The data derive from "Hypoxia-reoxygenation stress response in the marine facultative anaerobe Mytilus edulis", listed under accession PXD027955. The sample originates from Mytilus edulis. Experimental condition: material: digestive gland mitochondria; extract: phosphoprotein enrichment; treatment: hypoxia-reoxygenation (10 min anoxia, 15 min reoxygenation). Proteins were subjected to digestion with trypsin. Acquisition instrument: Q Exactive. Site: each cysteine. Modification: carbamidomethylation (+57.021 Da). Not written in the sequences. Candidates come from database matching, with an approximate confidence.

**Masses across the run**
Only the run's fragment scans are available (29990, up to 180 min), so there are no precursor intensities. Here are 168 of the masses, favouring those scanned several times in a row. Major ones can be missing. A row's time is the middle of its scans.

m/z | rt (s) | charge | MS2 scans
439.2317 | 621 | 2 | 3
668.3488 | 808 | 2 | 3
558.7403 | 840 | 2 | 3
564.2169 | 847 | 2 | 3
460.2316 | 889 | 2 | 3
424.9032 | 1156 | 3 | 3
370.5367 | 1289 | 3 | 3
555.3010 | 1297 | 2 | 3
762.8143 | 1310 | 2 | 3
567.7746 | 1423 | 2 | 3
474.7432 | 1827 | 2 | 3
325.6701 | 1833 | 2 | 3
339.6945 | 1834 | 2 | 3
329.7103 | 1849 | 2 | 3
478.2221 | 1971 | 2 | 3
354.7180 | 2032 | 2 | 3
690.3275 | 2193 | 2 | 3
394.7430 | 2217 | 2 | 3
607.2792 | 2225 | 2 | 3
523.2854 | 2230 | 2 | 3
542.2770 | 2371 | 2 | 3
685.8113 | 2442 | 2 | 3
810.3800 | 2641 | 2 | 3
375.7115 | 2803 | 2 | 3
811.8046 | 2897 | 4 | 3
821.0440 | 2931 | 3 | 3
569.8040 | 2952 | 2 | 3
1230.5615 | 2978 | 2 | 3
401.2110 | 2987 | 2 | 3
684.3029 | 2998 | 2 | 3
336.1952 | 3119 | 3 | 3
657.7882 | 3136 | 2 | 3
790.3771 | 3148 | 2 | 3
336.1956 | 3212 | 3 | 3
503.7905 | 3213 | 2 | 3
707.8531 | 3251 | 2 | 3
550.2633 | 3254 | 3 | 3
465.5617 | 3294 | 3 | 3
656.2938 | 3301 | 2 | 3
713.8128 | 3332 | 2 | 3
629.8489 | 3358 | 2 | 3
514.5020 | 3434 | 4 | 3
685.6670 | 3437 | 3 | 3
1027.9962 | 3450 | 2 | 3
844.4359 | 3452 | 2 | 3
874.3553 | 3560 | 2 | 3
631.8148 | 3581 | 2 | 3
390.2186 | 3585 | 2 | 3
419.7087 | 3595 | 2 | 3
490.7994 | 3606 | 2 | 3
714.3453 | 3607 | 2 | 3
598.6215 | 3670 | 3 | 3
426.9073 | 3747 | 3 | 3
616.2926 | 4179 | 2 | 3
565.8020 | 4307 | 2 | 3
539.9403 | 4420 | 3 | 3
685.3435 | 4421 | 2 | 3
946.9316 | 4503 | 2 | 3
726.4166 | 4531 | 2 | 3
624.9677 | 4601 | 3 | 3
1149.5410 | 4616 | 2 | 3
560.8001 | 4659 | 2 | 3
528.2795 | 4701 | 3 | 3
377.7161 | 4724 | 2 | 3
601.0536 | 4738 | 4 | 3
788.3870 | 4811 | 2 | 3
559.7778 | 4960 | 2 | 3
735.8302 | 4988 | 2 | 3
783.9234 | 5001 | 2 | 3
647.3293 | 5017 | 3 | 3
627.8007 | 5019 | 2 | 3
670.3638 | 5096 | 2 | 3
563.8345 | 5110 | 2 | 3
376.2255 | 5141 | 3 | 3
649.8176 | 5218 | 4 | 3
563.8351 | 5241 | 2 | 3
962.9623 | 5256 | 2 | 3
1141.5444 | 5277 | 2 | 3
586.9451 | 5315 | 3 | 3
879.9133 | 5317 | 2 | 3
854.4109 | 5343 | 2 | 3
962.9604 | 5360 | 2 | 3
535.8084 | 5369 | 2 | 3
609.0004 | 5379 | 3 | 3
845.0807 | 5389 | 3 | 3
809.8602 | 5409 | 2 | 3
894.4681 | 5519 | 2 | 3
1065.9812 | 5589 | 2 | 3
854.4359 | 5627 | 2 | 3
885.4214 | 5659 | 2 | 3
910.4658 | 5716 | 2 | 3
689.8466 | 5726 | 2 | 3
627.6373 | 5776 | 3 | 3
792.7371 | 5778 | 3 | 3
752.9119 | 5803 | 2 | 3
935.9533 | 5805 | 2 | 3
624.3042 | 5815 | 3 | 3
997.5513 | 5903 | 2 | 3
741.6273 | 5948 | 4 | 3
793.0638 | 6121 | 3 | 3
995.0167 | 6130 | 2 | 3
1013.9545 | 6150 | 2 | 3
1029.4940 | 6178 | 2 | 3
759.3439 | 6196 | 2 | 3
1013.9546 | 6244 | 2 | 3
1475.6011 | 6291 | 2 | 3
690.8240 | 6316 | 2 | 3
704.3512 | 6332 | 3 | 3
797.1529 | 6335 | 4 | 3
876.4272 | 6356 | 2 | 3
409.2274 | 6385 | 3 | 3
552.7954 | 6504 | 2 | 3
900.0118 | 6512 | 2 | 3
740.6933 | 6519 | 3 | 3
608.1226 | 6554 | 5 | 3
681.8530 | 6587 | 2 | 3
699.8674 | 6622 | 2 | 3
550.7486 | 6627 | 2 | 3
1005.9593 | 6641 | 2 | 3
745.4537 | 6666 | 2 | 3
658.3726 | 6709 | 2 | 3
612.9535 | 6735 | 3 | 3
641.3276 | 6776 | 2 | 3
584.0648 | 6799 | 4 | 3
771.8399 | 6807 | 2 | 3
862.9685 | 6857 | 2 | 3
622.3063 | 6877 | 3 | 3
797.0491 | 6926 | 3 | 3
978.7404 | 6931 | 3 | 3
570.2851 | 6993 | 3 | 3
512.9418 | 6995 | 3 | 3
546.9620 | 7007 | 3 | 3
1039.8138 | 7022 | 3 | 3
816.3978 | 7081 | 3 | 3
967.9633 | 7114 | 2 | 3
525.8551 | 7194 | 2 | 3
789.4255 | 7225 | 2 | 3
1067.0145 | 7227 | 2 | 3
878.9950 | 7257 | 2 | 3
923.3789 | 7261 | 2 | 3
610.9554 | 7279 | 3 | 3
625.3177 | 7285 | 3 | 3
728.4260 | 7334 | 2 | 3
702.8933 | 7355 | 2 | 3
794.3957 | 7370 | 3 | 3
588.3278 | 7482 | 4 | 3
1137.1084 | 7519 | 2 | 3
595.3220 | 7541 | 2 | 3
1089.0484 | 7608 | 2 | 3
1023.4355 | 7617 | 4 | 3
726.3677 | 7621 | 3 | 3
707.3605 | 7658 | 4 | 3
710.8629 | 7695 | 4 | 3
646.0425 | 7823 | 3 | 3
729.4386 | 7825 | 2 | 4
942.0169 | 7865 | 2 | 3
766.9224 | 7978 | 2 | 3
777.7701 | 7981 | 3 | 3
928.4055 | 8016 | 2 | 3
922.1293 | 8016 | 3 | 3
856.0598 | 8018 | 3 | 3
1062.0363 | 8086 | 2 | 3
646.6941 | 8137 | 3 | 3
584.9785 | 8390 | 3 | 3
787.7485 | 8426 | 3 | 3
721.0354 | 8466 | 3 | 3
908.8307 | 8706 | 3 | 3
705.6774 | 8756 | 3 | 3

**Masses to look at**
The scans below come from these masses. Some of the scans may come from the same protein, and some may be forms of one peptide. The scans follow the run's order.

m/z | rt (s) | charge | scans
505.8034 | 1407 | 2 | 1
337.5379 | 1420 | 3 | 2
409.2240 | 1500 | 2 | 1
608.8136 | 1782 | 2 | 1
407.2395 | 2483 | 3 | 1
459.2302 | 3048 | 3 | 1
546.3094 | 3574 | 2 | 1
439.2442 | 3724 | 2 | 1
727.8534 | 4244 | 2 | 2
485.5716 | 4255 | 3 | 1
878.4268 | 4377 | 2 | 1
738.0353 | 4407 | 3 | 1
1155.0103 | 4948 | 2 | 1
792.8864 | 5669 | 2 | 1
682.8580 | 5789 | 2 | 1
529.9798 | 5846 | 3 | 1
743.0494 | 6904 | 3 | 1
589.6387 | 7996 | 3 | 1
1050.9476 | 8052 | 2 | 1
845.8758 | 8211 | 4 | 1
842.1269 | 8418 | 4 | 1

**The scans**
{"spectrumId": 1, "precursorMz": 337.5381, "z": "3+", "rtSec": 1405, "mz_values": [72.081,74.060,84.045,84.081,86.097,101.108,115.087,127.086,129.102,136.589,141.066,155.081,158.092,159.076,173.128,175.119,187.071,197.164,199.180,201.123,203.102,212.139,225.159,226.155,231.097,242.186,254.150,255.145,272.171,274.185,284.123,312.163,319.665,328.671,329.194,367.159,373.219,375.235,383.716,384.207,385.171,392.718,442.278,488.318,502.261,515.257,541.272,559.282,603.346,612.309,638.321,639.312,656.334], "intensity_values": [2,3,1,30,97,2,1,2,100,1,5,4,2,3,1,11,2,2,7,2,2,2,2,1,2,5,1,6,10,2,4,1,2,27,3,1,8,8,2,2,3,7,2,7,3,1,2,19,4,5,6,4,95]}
Sequence: LLKPGETPR
Certainty: confident, 99%
From: PGRMC1_2 (MEDL_12809, A0A8S3QME0)
Labelled peaks:
  74.06 immonium T
  84.05 immonium E-H2O
  84.08 immonium K-NH3
  86.10 immonium L/I
  101.11 immonium K
  127.09 internal PG-CO
  136.59 y2 2+
  155.08 internal PG
  158.09 y1-NH3
  159.08 internal GE-CO
  175.12 y1
  187.07 internal GE
  199.18 a2
  203.10 internal ET-CO
  226.16 internal KP
  231.10 internal ET
  242.19 internal LK
  255.15 y2-NH3
  272.17 y2
  284.12 internal PGE
  319.67 y6-H2O 2+
  328.67 y6 2+
  373.22 y3
  383.72 y7-H2O 2+
  384.21 y7-NH3 2+
  385.17 internal PGET
  392.72 y7 2+
  502.26 y4
  541.27 y5-H2O
  559.28 y5
  638.32 y6-H2O
  639.31 y6-NH3
  656.33 y6

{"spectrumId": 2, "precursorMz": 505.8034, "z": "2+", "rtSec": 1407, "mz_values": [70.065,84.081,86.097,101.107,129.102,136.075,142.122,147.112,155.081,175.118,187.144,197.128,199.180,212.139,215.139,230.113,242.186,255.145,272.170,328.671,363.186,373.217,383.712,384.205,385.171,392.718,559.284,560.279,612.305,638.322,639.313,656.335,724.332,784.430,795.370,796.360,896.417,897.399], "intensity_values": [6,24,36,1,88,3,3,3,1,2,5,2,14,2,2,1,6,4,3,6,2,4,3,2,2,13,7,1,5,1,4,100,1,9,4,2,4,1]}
The same neutral mass as scan 1, at another charge and at about the same time. Recurring here: that scan's y1, y2, y3, y5, y6, y6 2+ and y7 2+.
Sequence: LLKPGETPR
Certainty: confident, 99%
From: PGRMC1_2 (MEDL_12809, A0A8S3QME0)
Labelled peaks:
  70.07 immonium P
  84.08 immonium K-NH3
  86.10 immonium L/I
  101.11 immonium K
  155.08 internal PG
  175.12 y1
  199.18 a2
  242.19 internal LK
  255.15 y2-NH3
  272.17 y2
  328.67 y6 2+
  373.22 y3
  383.71 y7-H2O 2+
  384.21 y7-NH3 2+
  385.17 internal PGET
  392.72 y7 2+
  559.28 y5
  638.32 y6-H2O
  639.31 y6-NH3
  656.34 y6
  784.43 y7

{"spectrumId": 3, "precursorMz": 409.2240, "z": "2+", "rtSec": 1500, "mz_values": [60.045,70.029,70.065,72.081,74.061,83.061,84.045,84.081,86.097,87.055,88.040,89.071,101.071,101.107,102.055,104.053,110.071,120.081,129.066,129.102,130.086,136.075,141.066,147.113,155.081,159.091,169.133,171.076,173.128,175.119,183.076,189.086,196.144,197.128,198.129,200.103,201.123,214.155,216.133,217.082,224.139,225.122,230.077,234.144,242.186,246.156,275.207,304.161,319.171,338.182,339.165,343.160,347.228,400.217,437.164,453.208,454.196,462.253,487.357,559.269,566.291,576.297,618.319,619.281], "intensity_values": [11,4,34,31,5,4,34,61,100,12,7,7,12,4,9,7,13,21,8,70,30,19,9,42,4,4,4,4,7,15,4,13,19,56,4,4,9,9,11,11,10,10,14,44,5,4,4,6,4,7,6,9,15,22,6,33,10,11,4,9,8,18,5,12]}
Sequence: QLNDLSK
Certainty: confident, 99%
From: CCT8 (MEDL_30802, A0A8S3SD13)
Labelled peaks:
  60.05 immonium S
  84.05 immonium Q-NH3
  84.08 immonium K-NH3
  86.10 immonium L/I
  87.06 immonium N
  88.04 immonium D
  101.07 a1
  101.11 immonium K
  129.10 y1-H2O
  130.09 y1-NH3
  147.11 y1
  173.13 internal LS-CO
  201.12 internal LS
  214.16 a2
  216.13 y2-H2O
  224.14 b2-H2O
  225.12 b2-NH3
  230.08 internal ND
  234.14 y2
  338.18 b3-H2O
  339.17 b3-NH3
  343.16 internal LND
  347.23 y3
  400.22 precursor-H2O 2+
  453.21 b4-H2O
  454.20 b4-NH3
  462.25 y4
  559.27 y5-NH3
  566.29 b5-H2O
  576.30 y5

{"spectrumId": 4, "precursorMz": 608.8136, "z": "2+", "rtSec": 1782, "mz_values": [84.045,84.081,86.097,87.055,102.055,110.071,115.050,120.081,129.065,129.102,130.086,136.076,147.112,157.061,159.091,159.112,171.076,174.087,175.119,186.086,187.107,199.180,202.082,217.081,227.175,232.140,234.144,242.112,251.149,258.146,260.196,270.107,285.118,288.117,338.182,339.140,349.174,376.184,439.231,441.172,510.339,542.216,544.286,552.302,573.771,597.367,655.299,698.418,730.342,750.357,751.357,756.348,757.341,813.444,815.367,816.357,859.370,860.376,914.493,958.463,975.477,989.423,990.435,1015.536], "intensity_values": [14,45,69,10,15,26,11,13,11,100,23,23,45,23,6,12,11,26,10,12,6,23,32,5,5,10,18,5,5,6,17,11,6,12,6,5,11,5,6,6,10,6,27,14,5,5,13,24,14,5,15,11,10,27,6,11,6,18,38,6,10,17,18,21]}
Sequence: NSTTDTSHILK
Certainty: confident, 99%
From: Phosphodiesterase (MEDL_48309, A0A8S3TX07)
Labelled peaks:
  84.08 immonium K-NH3
  86.10 immonium L/I
  87.06 a1
  110.07 immonium H
  129.10 y1-H2O
  130.09 y1-NH3
  147.11 y1
  174.09 a2
  202.08 b2
  260.20 y2
  285.12 b3-H2O
  338.18 internal SHI
  439.23 internal TSHI
  441.17 internal DTSH
  510.34 y4
  597.37 y5
  698.42 y6
  813.44 y7
  914.49 y8
  1015.54 y9

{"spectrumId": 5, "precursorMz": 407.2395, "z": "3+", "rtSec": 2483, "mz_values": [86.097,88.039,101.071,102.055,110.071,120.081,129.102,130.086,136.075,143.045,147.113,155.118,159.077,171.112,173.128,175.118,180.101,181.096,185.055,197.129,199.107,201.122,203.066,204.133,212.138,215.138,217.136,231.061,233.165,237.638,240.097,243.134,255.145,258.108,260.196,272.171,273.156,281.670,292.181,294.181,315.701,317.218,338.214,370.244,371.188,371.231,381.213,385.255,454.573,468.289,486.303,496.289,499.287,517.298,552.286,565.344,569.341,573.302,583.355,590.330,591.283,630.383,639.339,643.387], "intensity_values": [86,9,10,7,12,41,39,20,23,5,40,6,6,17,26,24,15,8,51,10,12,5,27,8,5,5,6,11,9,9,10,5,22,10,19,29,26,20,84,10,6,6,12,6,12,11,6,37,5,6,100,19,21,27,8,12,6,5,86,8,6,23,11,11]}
Sequence: KKDFALEQLK
Certainty: confident, 99%
From: PGRMC1_2 (MEDL_12809, A0A8S3QME0)
Labelled peaks:
  86.10 immonium L/I
  88.04 immonium D
  101.07 immonium Q
  102.06 immonium E
  120.08 immonium F
  129.10 b2 2+
  130.09 y1-NH3
  147.11 y1
  260.20 y2
  370.24 y3-H2O
  371.23 y3-NH3
  499.29 y4-H2O
  517.30 y4
  573.30 b5-NH3
  590.33 b5
  630.38 y5

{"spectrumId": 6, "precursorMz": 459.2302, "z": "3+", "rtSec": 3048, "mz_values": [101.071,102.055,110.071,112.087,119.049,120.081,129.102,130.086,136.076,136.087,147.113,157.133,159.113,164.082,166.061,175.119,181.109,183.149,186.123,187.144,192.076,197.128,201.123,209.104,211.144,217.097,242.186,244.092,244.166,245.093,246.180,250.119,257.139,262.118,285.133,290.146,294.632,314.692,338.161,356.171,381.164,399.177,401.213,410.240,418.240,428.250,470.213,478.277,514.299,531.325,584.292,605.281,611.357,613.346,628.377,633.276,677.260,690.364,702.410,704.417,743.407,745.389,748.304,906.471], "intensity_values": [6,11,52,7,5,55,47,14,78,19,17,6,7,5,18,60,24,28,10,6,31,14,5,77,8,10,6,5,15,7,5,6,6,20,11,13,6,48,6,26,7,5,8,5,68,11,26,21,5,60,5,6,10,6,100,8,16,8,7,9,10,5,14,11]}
Sequence: AHFNYDPLKDR
Certainty: confident, 99%
From: MAGUK p55 subfamily member 6,MAGUK p55 subfamily member 2 (MEDL_13447, A0A8S3QQ05)
Labelled peaks:
  110.07 immonium H
  112.09 immonium R-NH3
  120.08 immonium F
  136.08 immonium Y
  175.12 y1
  181.11 a2
  183.15 internal PL-CO
  209.10 b2
  211.14 internal PL
  242.19 internal LK
  257.14 internal HF-CO
  262.12 internal FN
  285.13 internal HF
  290.15 y2
  314.69 y5 2+
  338.16 b3-H2O
  356.17 b3
  399.18 internal HFN
  401.21 y3-NH3
  418.24 y3
  470.21 b4
  514.30 y4-NH3
  531.33 y4
  584.29 y9 2+
  605.28 a5
  611.36 y5-NH3
  628.38 y5
  633.28 b5
  743.41 y6
  748.30 b6
  906.47 y7

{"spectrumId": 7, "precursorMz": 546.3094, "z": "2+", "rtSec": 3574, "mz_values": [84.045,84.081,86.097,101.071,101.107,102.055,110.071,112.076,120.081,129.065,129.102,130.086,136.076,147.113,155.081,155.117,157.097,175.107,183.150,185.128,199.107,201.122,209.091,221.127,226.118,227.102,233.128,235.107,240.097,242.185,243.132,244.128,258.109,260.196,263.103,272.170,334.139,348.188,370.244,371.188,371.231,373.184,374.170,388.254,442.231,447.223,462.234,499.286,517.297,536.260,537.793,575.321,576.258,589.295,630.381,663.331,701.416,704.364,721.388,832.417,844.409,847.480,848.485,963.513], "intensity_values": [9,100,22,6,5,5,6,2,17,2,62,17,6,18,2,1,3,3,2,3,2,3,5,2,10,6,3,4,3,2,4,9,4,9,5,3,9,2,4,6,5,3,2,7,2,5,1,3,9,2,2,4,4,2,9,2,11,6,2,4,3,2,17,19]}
Compared with scan 5, the neutral mass is about 128.09 Da lighter. Recurring here: that scan's y1, y2, y4 and y5. Moved by the same mass: that scan's b5 to 462.23 (b4 here).
Sequence: KDFALEQLK
Certainty: confident, 99%
From: PGRMC1_2 (MEDL_12809, A0A8S3QME0)
Labelled peaks:
  84.05 immonium E-H2O
  84.08 immonium K-NH3
  86.10 immonium L/I
  101.07 immonium Q
  101.11 a1
  102.06 immonium E
  120.08 immonium F
  129.10 y1-H2O
  130.09 y1-NH3
  147.11 y1
  185.13 internal AL
  226.12 b2-H2O
  227.10 b2-NH3
  235.11 internal DF-CO
  240.10 internal EQ-H2O
  242.19 y2-H2O
  243.13 internal LE
  244.13 b2
  258.11 internal EQ
  260.20 y2
  263.10 internal DF
  334.14 internal DFA
  370.24 y3-H2O
  371.23 y3-NH3
  373.18 b3-H2O
  374.17 b3-NH3
  388.25 y3
  442.23 internal ALEQ
  447.22 internal DFAL
  462.23 b4
  499.29 y4-H2O
  517.30 y4
  537.79 precursor-NH3 2+
  575.32 b5
  630.38 y5
  701.42 y6
  704.36 b6
  832.42 b7
  848.49 y7
  963.51 y8

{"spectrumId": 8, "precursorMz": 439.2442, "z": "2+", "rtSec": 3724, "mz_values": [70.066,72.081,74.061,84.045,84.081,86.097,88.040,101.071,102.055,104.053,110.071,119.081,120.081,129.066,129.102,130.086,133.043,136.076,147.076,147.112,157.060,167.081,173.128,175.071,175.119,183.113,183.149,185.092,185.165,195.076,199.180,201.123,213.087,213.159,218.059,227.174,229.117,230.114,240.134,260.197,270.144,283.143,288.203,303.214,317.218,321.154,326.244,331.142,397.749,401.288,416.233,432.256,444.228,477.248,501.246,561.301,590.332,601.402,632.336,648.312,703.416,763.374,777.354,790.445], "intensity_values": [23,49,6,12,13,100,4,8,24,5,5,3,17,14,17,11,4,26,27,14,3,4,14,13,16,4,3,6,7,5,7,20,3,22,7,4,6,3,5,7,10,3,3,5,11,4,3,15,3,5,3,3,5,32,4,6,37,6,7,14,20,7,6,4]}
Sequence: SSLLCGLK
Certainty: confident, 99%
From: MAGUK p55 subfamily member 6,MAGUK p55 subfamily member 2 (MEDL_13447, A0A8S3QQ05)
Labelled peaks:
  84.08 immonium K-NH3
  86.10 immonium L/I
  129.10 y1-H2O
  130.09 y1-NH3
  133.04 immonium C(cam)
  147.08 a2
  147.11 y1
  157.06 b2-H2O
  175.07 b2
  260.20 y2
  270.14 b3-H2O
  317.22 y3
  331.14 internal LCG
  444.23 internal LLCG
  477.25 y4
  590.33 y5
  703.42 y6
  790.45 y7
Likely interfering peptide: DPLTQMAEEKR/3 at m/z 439.89, with y1 175.12, b2 213.09, y2 303.21, y3 432.26, y4 561.30, y5 632.34, y6 763.37

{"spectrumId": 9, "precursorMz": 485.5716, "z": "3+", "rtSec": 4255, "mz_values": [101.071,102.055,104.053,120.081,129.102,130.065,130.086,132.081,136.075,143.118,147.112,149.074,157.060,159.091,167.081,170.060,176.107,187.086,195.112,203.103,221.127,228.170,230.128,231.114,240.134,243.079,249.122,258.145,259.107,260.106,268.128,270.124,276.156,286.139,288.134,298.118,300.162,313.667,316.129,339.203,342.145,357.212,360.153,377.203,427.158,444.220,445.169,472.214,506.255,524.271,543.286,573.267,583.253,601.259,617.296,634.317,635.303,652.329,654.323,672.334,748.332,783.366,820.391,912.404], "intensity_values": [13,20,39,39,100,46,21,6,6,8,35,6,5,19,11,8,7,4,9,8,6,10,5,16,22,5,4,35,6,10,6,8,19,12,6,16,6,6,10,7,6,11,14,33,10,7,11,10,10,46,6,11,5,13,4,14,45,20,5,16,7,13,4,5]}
Sequence: VKEWEMQFTEK
Certainty: confident, 99%
From: PGRMC1_2 (MEDL_12809, A0A8S3QME0)
Labelled peaks:
  101.07 immonium Q
  102.06 immonium E
  104.05 immonium M
  120.08 immonium F
  129.10 y1-H2O
  130.09 y1-NH3
  147.11 y1
  159.09 immonium W
  221.13 internal FT-CO
  228.17 b2
  231.11 internal FT-H2O
  249.12 internal FT
  258.15 y2-H2O
  260.11 internal MQ
  276.16 y2
  288.13 internal EW-CO
  298.12 internal EW-H2O
  316.13 internal EW
  339.20 b3-H2O
  357.21 b3
  377.20 y3
  427.16 internal EWE-H2O
  444.22 internal KEW
  445.17 internal EWE
  506.26 y4-H2O
  524.27 y4
  543.29 b4
  573.27 internal KEWE
  634.32 y5-H2O
  635.30 y5-NH3
  652.33 y5
  654.32 b5-H2O
  672.33 b5
  783.37 y6
  912.40 y7

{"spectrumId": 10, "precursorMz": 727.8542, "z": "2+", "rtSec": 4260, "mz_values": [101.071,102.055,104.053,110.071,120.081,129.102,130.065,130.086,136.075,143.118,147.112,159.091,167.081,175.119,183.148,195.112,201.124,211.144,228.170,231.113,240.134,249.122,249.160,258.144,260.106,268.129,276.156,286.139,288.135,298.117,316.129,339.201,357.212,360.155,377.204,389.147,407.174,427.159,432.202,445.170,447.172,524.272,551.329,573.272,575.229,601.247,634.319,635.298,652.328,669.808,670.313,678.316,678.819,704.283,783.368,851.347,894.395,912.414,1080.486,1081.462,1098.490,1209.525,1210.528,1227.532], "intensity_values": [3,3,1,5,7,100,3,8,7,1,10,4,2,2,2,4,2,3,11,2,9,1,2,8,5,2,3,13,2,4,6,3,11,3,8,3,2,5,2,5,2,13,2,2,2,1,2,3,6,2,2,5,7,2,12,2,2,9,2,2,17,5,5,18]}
The same neutral mass as scan 9, at another charge and at about the same time. Recurring here: that scan's b3, y1, y2, y3, y4, y5, y6 and y7.
Sequence: VKEWEMQFTEK
Certainty: confident, 99%
From: PGRMC1_2 (MEDL_12809, A0A8S3QME0)
Labelled peaks:
  101.07 immonium Q
  102.06 immonium E
  104.05 immonium M
  120.08 immonium F
  129.10 y1-H2O
  130.09 y1-NH3
  147.11 y1
  159.09 immonium W
  211.14 b2-NH3
  228.17 b2
  231.11 internal FT-H2O
  249.12 internal FT
  258.14 y2-H2O
  260.11 internal MQ
  276.16 y2
  288.14 internal EW-CO
  298.12 internal EW-H2O
  316.13 internal EW
  339.20 b3-H2O
  357.21 b3
  377.20 y3
  389.15 internal EMQ
  407.17 internal MQF
  427.16 internal EWE-H2O
  445.17 internal EWE
  447.17 internal WEM
  524.27 y4
  575.23 internal WEMQ
  634.32 y5-H2O
  635.30 y5-NH3
  652.33 y5
  669.81 y10-NH3 2+
  670.31 y10-NH3 2+ isotope
  678.32 y10 2+
  678.82 y10 2+ isotope
  783.37 y6
  894.40 y7-H2O
  912.41 y7
  1080.49 y8-H2O
  1081.46 y8-NH3
  1098.49 y8
  1209.53 y9-H2O
  1210.53 y9-H2O isotope
  1227.53 y9

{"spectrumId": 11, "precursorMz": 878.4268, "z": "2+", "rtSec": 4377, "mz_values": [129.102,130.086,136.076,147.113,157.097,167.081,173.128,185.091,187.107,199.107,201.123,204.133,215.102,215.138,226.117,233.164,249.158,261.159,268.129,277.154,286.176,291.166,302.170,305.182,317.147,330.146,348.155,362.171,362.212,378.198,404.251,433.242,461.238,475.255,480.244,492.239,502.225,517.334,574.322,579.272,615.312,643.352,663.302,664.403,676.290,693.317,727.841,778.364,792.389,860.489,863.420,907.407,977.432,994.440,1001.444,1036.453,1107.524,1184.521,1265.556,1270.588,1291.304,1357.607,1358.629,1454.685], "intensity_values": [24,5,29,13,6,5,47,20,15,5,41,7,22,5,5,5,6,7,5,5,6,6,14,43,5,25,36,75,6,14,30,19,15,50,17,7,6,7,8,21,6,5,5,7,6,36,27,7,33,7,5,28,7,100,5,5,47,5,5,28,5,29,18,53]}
Sequence: SLTPSYLSDVNSNSSGK
Certainty: confident, 99%
From: Phosphodiesterase (MEDL_48309, A0A8S3TX07)
Labelled peaks:
  129.10 y1-H2O
  130.09 y1-NH3
  136.08 immonium Y
  147.11 y1
  157.10 internal PS-CO
  167.08 internal PS-H2O
  173.13 a2
  185.09 internal PS
  187.11 y2-NH3
  199.11 internal TP
  201.12 b2
  204.13 y2
  215.10 internal DV
  215.14 internal LT
  249.16 internal YL-CO
  277.15 internal YL
  291.17 y3
  302.17 b3
  330.15 internal PSY-H2O
  348.16 internal PSY
  378.20 y4
  461.24 internal PSYL
  492.24 y5
  579.27 y6
  663.30 internal PSYLSD
  676.29 y7-NH3
  693.32 y7
  727.84 y14 2+
  778.36 y15 2+
  792.39 y8
  907.41 y9
  994.44 y10
  1107.52 y11
  1270.59 y12
  1357.61 y13
  1454.69 y14

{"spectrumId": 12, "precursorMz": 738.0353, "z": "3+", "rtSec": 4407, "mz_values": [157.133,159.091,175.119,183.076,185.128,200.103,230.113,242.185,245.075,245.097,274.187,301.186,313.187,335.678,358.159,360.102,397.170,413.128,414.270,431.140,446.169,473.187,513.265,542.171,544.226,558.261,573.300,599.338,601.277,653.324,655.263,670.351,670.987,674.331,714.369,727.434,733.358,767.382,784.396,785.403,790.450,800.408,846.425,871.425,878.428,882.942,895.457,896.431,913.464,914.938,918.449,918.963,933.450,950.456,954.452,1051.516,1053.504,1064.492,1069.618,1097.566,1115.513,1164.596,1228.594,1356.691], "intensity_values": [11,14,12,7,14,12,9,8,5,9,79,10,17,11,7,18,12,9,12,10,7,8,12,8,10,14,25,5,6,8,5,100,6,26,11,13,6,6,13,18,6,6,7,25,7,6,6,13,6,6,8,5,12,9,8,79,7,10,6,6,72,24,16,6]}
Sequence: IAQADDELKLPM[+15.9949]SNPPSDVR
Certainty: confident, 99%
From: MAGUK p55 subfamily member 6,MAGUK p55 subfamily member 2 (MEDL_13447, A0A8S3QQ05)
Labelled peaks:
  157.13 a2
  175.12 y1
  185.13 b2
  200.10 internal AQ
  230.11 y4-NH3 2+
  242.19 internal LK
  245.08 internal DE
  245.10 internal PM[+15.9949]
  274.19 y2
  313.19 b3
  335.68 y6 2+
  358.16 internal DEL
  360.10 internal DDE
  397.17 internal PPSD
  431.14 internal ADDE
  446.17 internal PM[+15.9949]SN
  473.19 internal DDEL
  558.26 y10 2+
  573.30 y5
  653.32 y6-NH3
  670.35 y6
  784.40 y7
  871.43 y8
  882.94 y16-CH4SO 2+
  914.94 y16 2+
  950.46 y17 2+
  1051.52 y10-CH4SO
  1115.51 y10
  1164.60 y11-CH4SO
  1228.59 y11
  1356.69 y12

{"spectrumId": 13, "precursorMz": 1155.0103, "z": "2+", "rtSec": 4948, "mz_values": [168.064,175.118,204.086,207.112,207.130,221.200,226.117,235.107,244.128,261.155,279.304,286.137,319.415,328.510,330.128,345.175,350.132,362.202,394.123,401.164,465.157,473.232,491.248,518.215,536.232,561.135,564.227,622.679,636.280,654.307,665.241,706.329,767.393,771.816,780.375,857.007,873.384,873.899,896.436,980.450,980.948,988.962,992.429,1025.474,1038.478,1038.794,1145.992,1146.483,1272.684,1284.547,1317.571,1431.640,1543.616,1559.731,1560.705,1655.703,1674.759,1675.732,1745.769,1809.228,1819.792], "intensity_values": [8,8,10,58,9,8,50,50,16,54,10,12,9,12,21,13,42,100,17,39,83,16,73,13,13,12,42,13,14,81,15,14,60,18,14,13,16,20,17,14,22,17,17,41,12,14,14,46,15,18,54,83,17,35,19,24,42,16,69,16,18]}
Sequence: AYDDVADKNYEEELYETNK
Certainty: confident, 99%
From: MAGUK p55 subfamily member 6,MAGUK p55 subfamily member 2 (MEDL_13447, A0A8S3QQ05)
Labelled peaks:
  207.11 a2
  235.11 b2
  244.13 y2-NH3
  261.16 y2
  286.14 internal DVA
  330.13 internal DDV
  345.18 y3-NH3
  350.13 b3
  362.20 y3
  394.12 internal YDD
  401.16 internal DDVA
  465.16 b4
  473.23 y4-H2O
  491.25 y4
  536.23 a5
  564.23 b5
  654.31 y5
  767.39 y6
  771.82 b13 2+
  780.38 y12 2+
  873.38 y14 2+
  896.44 y7
  980.45 y16 2+
  980.95 y16 2+ isotope
  992.43 b9
  1025.47 y8
  1145.99 precursor-H2O 2+
  1146.48 precursor-NH3 2+
  1284.55 b11
  1317.57 y10
  1431.64 y11
  1559.73 y12
  1655.70 b14
  1674.76 y13
  1745.77 y14

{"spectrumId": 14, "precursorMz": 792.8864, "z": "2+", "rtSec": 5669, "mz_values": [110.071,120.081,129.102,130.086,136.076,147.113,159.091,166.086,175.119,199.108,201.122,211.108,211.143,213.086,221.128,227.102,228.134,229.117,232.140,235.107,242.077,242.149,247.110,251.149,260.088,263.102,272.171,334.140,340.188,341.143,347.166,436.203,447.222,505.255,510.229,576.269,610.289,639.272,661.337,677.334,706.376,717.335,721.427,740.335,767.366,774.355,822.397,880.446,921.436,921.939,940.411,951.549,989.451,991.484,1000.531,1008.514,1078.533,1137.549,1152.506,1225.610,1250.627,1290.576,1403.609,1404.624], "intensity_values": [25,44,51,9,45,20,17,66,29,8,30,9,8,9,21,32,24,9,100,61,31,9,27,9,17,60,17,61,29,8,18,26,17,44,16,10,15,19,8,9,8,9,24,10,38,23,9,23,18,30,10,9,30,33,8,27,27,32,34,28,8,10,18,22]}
Sequence: DFALEQLKEYDGR via the M+1 peak
Certainty: confident, 99%
From: PGRMC1_2 (MEDL_12809, A0A8S3QME0)
Labelled peaks:
  120.08 immonium F
  136.08 immonium Y
  175.12 y1
  232.14 y2
  235.11 a2
  242.15 internal QL
  263.10 b2
  334.14 b3
  347.17 y3
  447.22 b4
  510.23 y4
  576.27 b5
  639.27 y5
  661.34 y11 2+
  767.37 y6
  880.45 y7
  991.48 y8-NH3
  1008.51 y8
  1137.55 y9
  1250.63 y10

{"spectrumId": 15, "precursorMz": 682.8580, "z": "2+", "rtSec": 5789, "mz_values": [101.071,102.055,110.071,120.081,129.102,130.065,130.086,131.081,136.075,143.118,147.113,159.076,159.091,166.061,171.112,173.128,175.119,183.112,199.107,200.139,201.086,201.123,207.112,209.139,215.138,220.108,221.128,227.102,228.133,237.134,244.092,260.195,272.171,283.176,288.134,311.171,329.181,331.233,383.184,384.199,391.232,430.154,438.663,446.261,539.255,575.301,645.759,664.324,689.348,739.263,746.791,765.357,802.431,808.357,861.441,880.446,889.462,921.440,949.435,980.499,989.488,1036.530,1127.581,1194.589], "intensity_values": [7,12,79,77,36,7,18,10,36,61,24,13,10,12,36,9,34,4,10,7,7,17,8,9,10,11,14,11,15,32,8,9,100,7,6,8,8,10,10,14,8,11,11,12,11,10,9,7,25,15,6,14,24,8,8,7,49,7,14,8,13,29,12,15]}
Sequence: GLGTFSLNEDALK
Certainty: confident, 99%
From: PGRMC1_2 (MEDL_12809, A0A8S3QME0)
Labelled peaks:
  102.06 immonium E
  120.08 immonium F
  129.10 y1-H2O
  130.09 y1-NH3
  143.12 a2
  147.11 y1
  171.11 b2
  200.14 a3
  228.13 b3
  260.20 y2
  311.17 b4-H2O
  329.18 b4
  331.23 y3
  430.15 internal NEDA
  446.26 y4
  575.30 y5
  689.35 y6
  802.43 y7
  889.46 y8
  1036.53 y9
  1194.59 y11

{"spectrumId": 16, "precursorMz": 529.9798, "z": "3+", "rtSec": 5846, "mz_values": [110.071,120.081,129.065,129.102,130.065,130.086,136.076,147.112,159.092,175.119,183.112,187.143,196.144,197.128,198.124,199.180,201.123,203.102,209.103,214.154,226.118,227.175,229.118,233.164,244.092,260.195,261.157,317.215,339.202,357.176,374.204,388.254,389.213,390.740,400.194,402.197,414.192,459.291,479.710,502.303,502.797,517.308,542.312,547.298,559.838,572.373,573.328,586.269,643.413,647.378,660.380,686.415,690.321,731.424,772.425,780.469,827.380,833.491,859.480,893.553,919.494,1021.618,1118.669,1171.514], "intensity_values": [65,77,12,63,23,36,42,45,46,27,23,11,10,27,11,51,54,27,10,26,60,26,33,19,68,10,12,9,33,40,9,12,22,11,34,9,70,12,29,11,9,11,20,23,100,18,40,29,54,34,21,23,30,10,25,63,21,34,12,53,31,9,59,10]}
Sequence: LDQLPQLHALAAGLK
Certainty: confident, 99%
From: E1.3.3.6 (MEDL_12348, A0A8S3QSF4)
Labelled peaks:
  110.07 immonium H
  129.10 y1-H2O
  130.09 y1-NH3
  147.11 y1
  201.12 a2
  229.12 b2
  260.20 y2
  317.22 y3
  339.20 internal QLP
  357.18 b3
  388.25 y4
  390.74 y8 2+
  459.29 y5
  502.80 y10-NH3 2+
  547.30 internal PQLHA
  559.84 y11 2+
  572.37 y6
  643.41 y7
  660.38 internal PQLHAL
  780.47 y8
  893.55 y9
  1021.62 y10
  1118.67 y11

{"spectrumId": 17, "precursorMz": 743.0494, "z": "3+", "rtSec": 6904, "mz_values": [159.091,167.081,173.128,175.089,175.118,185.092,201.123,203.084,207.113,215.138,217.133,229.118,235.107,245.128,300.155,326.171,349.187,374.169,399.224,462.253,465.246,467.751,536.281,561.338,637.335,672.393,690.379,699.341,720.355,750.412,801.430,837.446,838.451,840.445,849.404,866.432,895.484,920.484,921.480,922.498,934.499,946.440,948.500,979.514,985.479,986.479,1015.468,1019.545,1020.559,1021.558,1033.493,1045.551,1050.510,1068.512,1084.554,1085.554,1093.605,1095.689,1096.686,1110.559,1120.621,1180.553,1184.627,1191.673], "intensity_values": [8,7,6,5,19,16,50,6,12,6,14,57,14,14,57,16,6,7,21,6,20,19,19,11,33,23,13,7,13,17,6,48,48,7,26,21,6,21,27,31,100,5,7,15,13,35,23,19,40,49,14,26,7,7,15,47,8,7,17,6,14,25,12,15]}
Sequence: YALDKEEPSFLPSITAGFNK
Certainty: confident, 99%
From: Phosphodiesterase (MEDL_48309, A0A8S3TX07)
Labelled peaks:
  207.11 a2
  235.11 b2
  300.16 internal ALD
  399.22 internal PSIT
  465.25 y4
  467.75 y9 2+
  536.28 y5
  637.34 y6
  720.36 b6
  750.41 y7
  837.45 y8
  838.45 y8 isotope
  849.40 b7
  934.50 y9
  946.44 b8
  1015.47 b9-H2O
  1033.49 b9
  1180.55 b10

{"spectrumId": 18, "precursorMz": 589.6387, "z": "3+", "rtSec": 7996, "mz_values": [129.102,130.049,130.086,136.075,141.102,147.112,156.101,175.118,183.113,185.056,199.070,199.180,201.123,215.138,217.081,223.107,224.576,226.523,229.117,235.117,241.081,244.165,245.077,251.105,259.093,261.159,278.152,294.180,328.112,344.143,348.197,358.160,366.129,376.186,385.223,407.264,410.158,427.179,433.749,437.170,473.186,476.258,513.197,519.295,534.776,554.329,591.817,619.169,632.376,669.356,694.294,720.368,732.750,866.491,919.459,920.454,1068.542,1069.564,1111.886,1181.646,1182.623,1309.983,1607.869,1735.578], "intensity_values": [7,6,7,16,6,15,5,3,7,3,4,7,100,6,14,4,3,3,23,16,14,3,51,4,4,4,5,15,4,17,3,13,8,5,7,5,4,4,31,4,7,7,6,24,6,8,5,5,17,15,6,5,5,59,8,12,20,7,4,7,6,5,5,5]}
Sequence: DLDEILSDPHIGALMK
Certainty: confident, 99%
From: MAGUK p55 subfamily member 6,MAGUK p55 subfamily member 2 (MEDL_13447, A0A8S3QQ05)
Labelled peaks:
  129.10 y1-H2O
  130.09 y1-NH3
  147.11 y1
  201.12 a2
  217.08 internal DE-CO
  229.12 b2
  235.12 internal PH
  245.08 internal DE
  278.15 y2
  344.14 b3
  358.16 internal LDE
  385.22 y7 2+
  433.75 y8 2+
  473.19 b4
  476.26 internal PHIGA
  519.30 y5
  534.78 y10 2+
  632.38 y6
  866.49 y8
  1068.54 y10

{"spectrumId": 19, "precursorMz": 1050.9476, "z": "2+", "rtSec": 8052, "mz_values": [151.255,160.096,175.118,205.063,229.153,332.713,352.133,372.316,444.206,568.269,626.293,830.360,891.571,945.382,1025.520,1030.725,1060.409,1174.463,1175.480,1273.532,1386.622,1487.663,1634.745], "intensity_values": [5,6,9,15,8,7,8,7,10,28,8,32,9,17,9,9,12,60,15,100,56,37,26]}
Sequence: GM[+15.9949]FDFTIVNDDFDETYR
Certainty: confident, 99%
From: MAGUK p55 subfamily member 6,MAGUK p55 subfamily member 2 (MEDL_13447, A0A8S3QQ05)
Labelled peaks:
  175.12 y1
  205.06 b2
  352.13 b3
  568.27 y4
  830.36 y6
  945.38 y7
  1060.41 y8
  1174.46 y9
  1273.53 y10
  1386.62 y11
  1487.66 y12
  1634.75 y13

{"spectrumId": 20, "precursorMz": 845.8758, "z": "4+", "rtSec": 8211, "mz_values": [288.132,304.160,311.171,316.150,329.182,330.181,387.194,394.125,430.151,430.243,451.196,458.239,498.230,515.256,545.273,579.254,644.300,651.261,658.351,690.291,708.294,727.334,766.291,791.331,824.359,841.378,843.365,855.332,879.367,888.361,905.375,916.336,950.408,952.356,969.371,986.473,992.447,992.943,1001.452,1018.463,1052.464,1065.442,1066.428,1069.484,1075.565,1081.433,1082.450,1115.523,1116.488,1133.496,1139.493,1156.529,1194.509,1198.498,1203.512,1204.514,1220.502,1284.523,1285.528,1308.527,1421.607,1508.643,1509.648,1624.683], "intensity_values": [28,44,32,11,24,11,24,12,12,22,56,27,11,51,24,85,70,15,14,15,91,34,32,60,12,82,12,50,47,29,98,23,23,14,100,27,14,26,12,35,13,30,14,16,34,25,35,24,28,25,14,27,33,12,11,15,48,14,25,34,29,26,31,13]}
Sequence: GLGTFSLNEDALKDEYDDLSDLNM[+15.9949]EQM[+15.9949]ER
Certainty: fairly confident, 90%
From: PGRMC1_2 (MEDL_12809, A0A8S3QME0)
Labelled peaks:
  304.16 y2
  311.17 b4-H2O
  316.15 internal DLS
  329.18 b4
  394.13 internal YDD
  451.20 y3
  458.24 b5-H2O
  515.26 y4-CH4SO
  545.27 b6-H2O
  579.25 y4
  644.30 y5-CH4SO
  658.35 b7-H2O
  690.29 y5-H2O
  708.29 y5
  791.33 y6-CH4SO
  841.38 precursor-H2O 4+
  855.33 y6
  905.38 y7-CH4SO
  952.36 y7-NH3
  969.37 y7
  992.45 b18 2+
  992.94 b18 2+ isotope
  1018.46 y8-CH4SO
  1065.44 y8-NH3
  1082.45 y8
  1284.52 y10

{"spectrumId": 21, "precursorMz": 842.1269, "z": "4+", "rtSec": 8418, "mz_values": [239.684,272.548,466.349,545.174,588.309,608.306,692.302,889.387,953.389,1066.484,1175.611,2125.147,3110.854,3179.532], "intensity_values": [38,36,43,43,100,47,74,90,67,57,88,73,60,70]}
Sequence: GLGTFSLNEDALKDEYDDLSDLNM[+15.9949]EQMER via the M+1 peak
Certainty: tentative, 55%
Competing matches: something else, tentative, 45%
From: PGRMC1_2 (MEDL_12809, A0A8S3QME0), if the peptide is right
Labelled peaks:
  692.30 y5
  889.39 y7-CH4SO
  953.39 y7
  1066.48 y8

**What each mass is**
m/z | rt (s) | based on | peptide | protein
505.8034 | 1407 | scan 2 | LLKPGETPR | PGRMC1_2 (A0A8S3QME0)
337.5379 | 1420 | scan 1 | LLKPGETPR | PGRMC1_2 (A0A8S3QME0)
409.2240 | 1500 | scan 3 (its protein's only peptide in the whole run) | QLNDLSK | CCT8 (A0A8S3SD13) (rests on one peptide)
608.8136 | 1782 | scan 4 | NSTTDTSHILK | Phosphodiesterase (A0A8S3TX07)
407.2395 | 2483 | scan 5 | KKDFALEQLK | PGRMC1_2 (A0A8S3QME0)
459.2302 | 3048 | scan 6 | AHFNYDPLKDR | MAGUK p55 subfamily member 6,MAGUK p55 subfamily member 2 (A0A8S3QQ05)
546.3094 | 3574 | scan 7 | KDFALEQLK | PGRMC1_2 (A0A8S3QME0)
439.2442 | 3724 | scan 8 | SSLLCGLK | MAGUK p55 subfamily member 6,MAGUK p55 subfamily member 2 (A0A8S3QQ05)
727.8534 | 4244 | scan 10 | VKEWEMQFTEK | PGRMC1_2 (A0A8S3QME0)
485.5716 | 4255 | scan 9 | VKEWEMQFTEK | PGRMC1_2 (A0A8S3QME0)
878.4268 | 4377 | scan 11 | SLTPSYLSDVNSNSSGK | Phosphodiesterase (A0A8S3TX07)
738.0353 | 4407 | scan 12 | IAQADDELKLPM[+15.9949]SNPPSDVR | MAGUK p55 subfamily member 6,MAGUK p55 subfamily member 2 (A0A8S3QQ05)
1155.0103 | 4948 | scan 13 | AYDDVADKNYEEELYETNK | MAGUK p55 subfamily member 6,MAGUK p55 subfamily member 2 (A0A8S3QQ05)
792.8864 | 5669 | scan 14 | DFALEQLKEYDGR via the M+1 peak | PGRMC1_2 (A0A8S3QME0)
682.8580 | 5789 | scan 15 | GLGTFSLNEDALK | PGRMC1_2 (A0A8S3QME0)
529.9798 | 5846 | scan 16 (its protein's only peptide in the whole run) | LDQLPQLHALAAGLK | E1.3.3.6 (A0A8S3QSF4) (rests on one peptide)
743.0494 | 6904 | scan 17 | YALDKEEPSFLPSITAGFNK | Phosphodiesterase (A0A8S3TX07)
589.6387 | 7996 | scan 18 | DLDEILSDPHIGALMK | MAGUK p55 subfamily member 6,MAGUK p55 subfamily member 2 (A0A8S3QQ05)
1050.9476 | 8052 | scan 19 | GM[+15.9949]FDFTIVNDDFDETYR | MAGUK p55 subfamily member 6,MAGUK p55 subfamily member 2 (A0A8S3QQ05)
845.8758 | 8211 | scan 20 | GLGTFSLNEDALKDEYDDLSDLNM[+15.9949]EQM[+15.9949]ER | PGRMC1_2 (A0A8S3QME0)
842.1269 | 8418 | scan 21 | GLGTFSLNEDALKDEYDDLSDLNM[+15.9949]EQMER via the M+1 peak (uncertain) | PGRMC1_2 (A0A8S3QME0), if the peptide is right

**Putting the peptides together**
- Scans 1, 2, 5, 7, 9, 10, 14, 15 and 20: 7 peptides of PGRMC1_2 (MEDL_12809, A0A8S3QME0). These scans cover residues 63-77, 118-157 and 164-172 of its 193 residues. Scan 21 may belong here too.
- Scans 4, 11 and 17: 3 peptides of Phosphodiesterase (MEDL_48309, A0A8S3TX07). These scans cover residues 29-48, 217-227 and 327-343 of its 739 residues.
- Scans 6, 8, 12, 13, 18 and 19: 6 peptides of MAGUK p55 subfamily member 6,MAGUK p55 subfamily member 2 (MEDL_13447, A0A8S3QQ05). These scans cover residues 52-71, 94-128, 238-248, 314-321 and 531-547 of its 569 residues.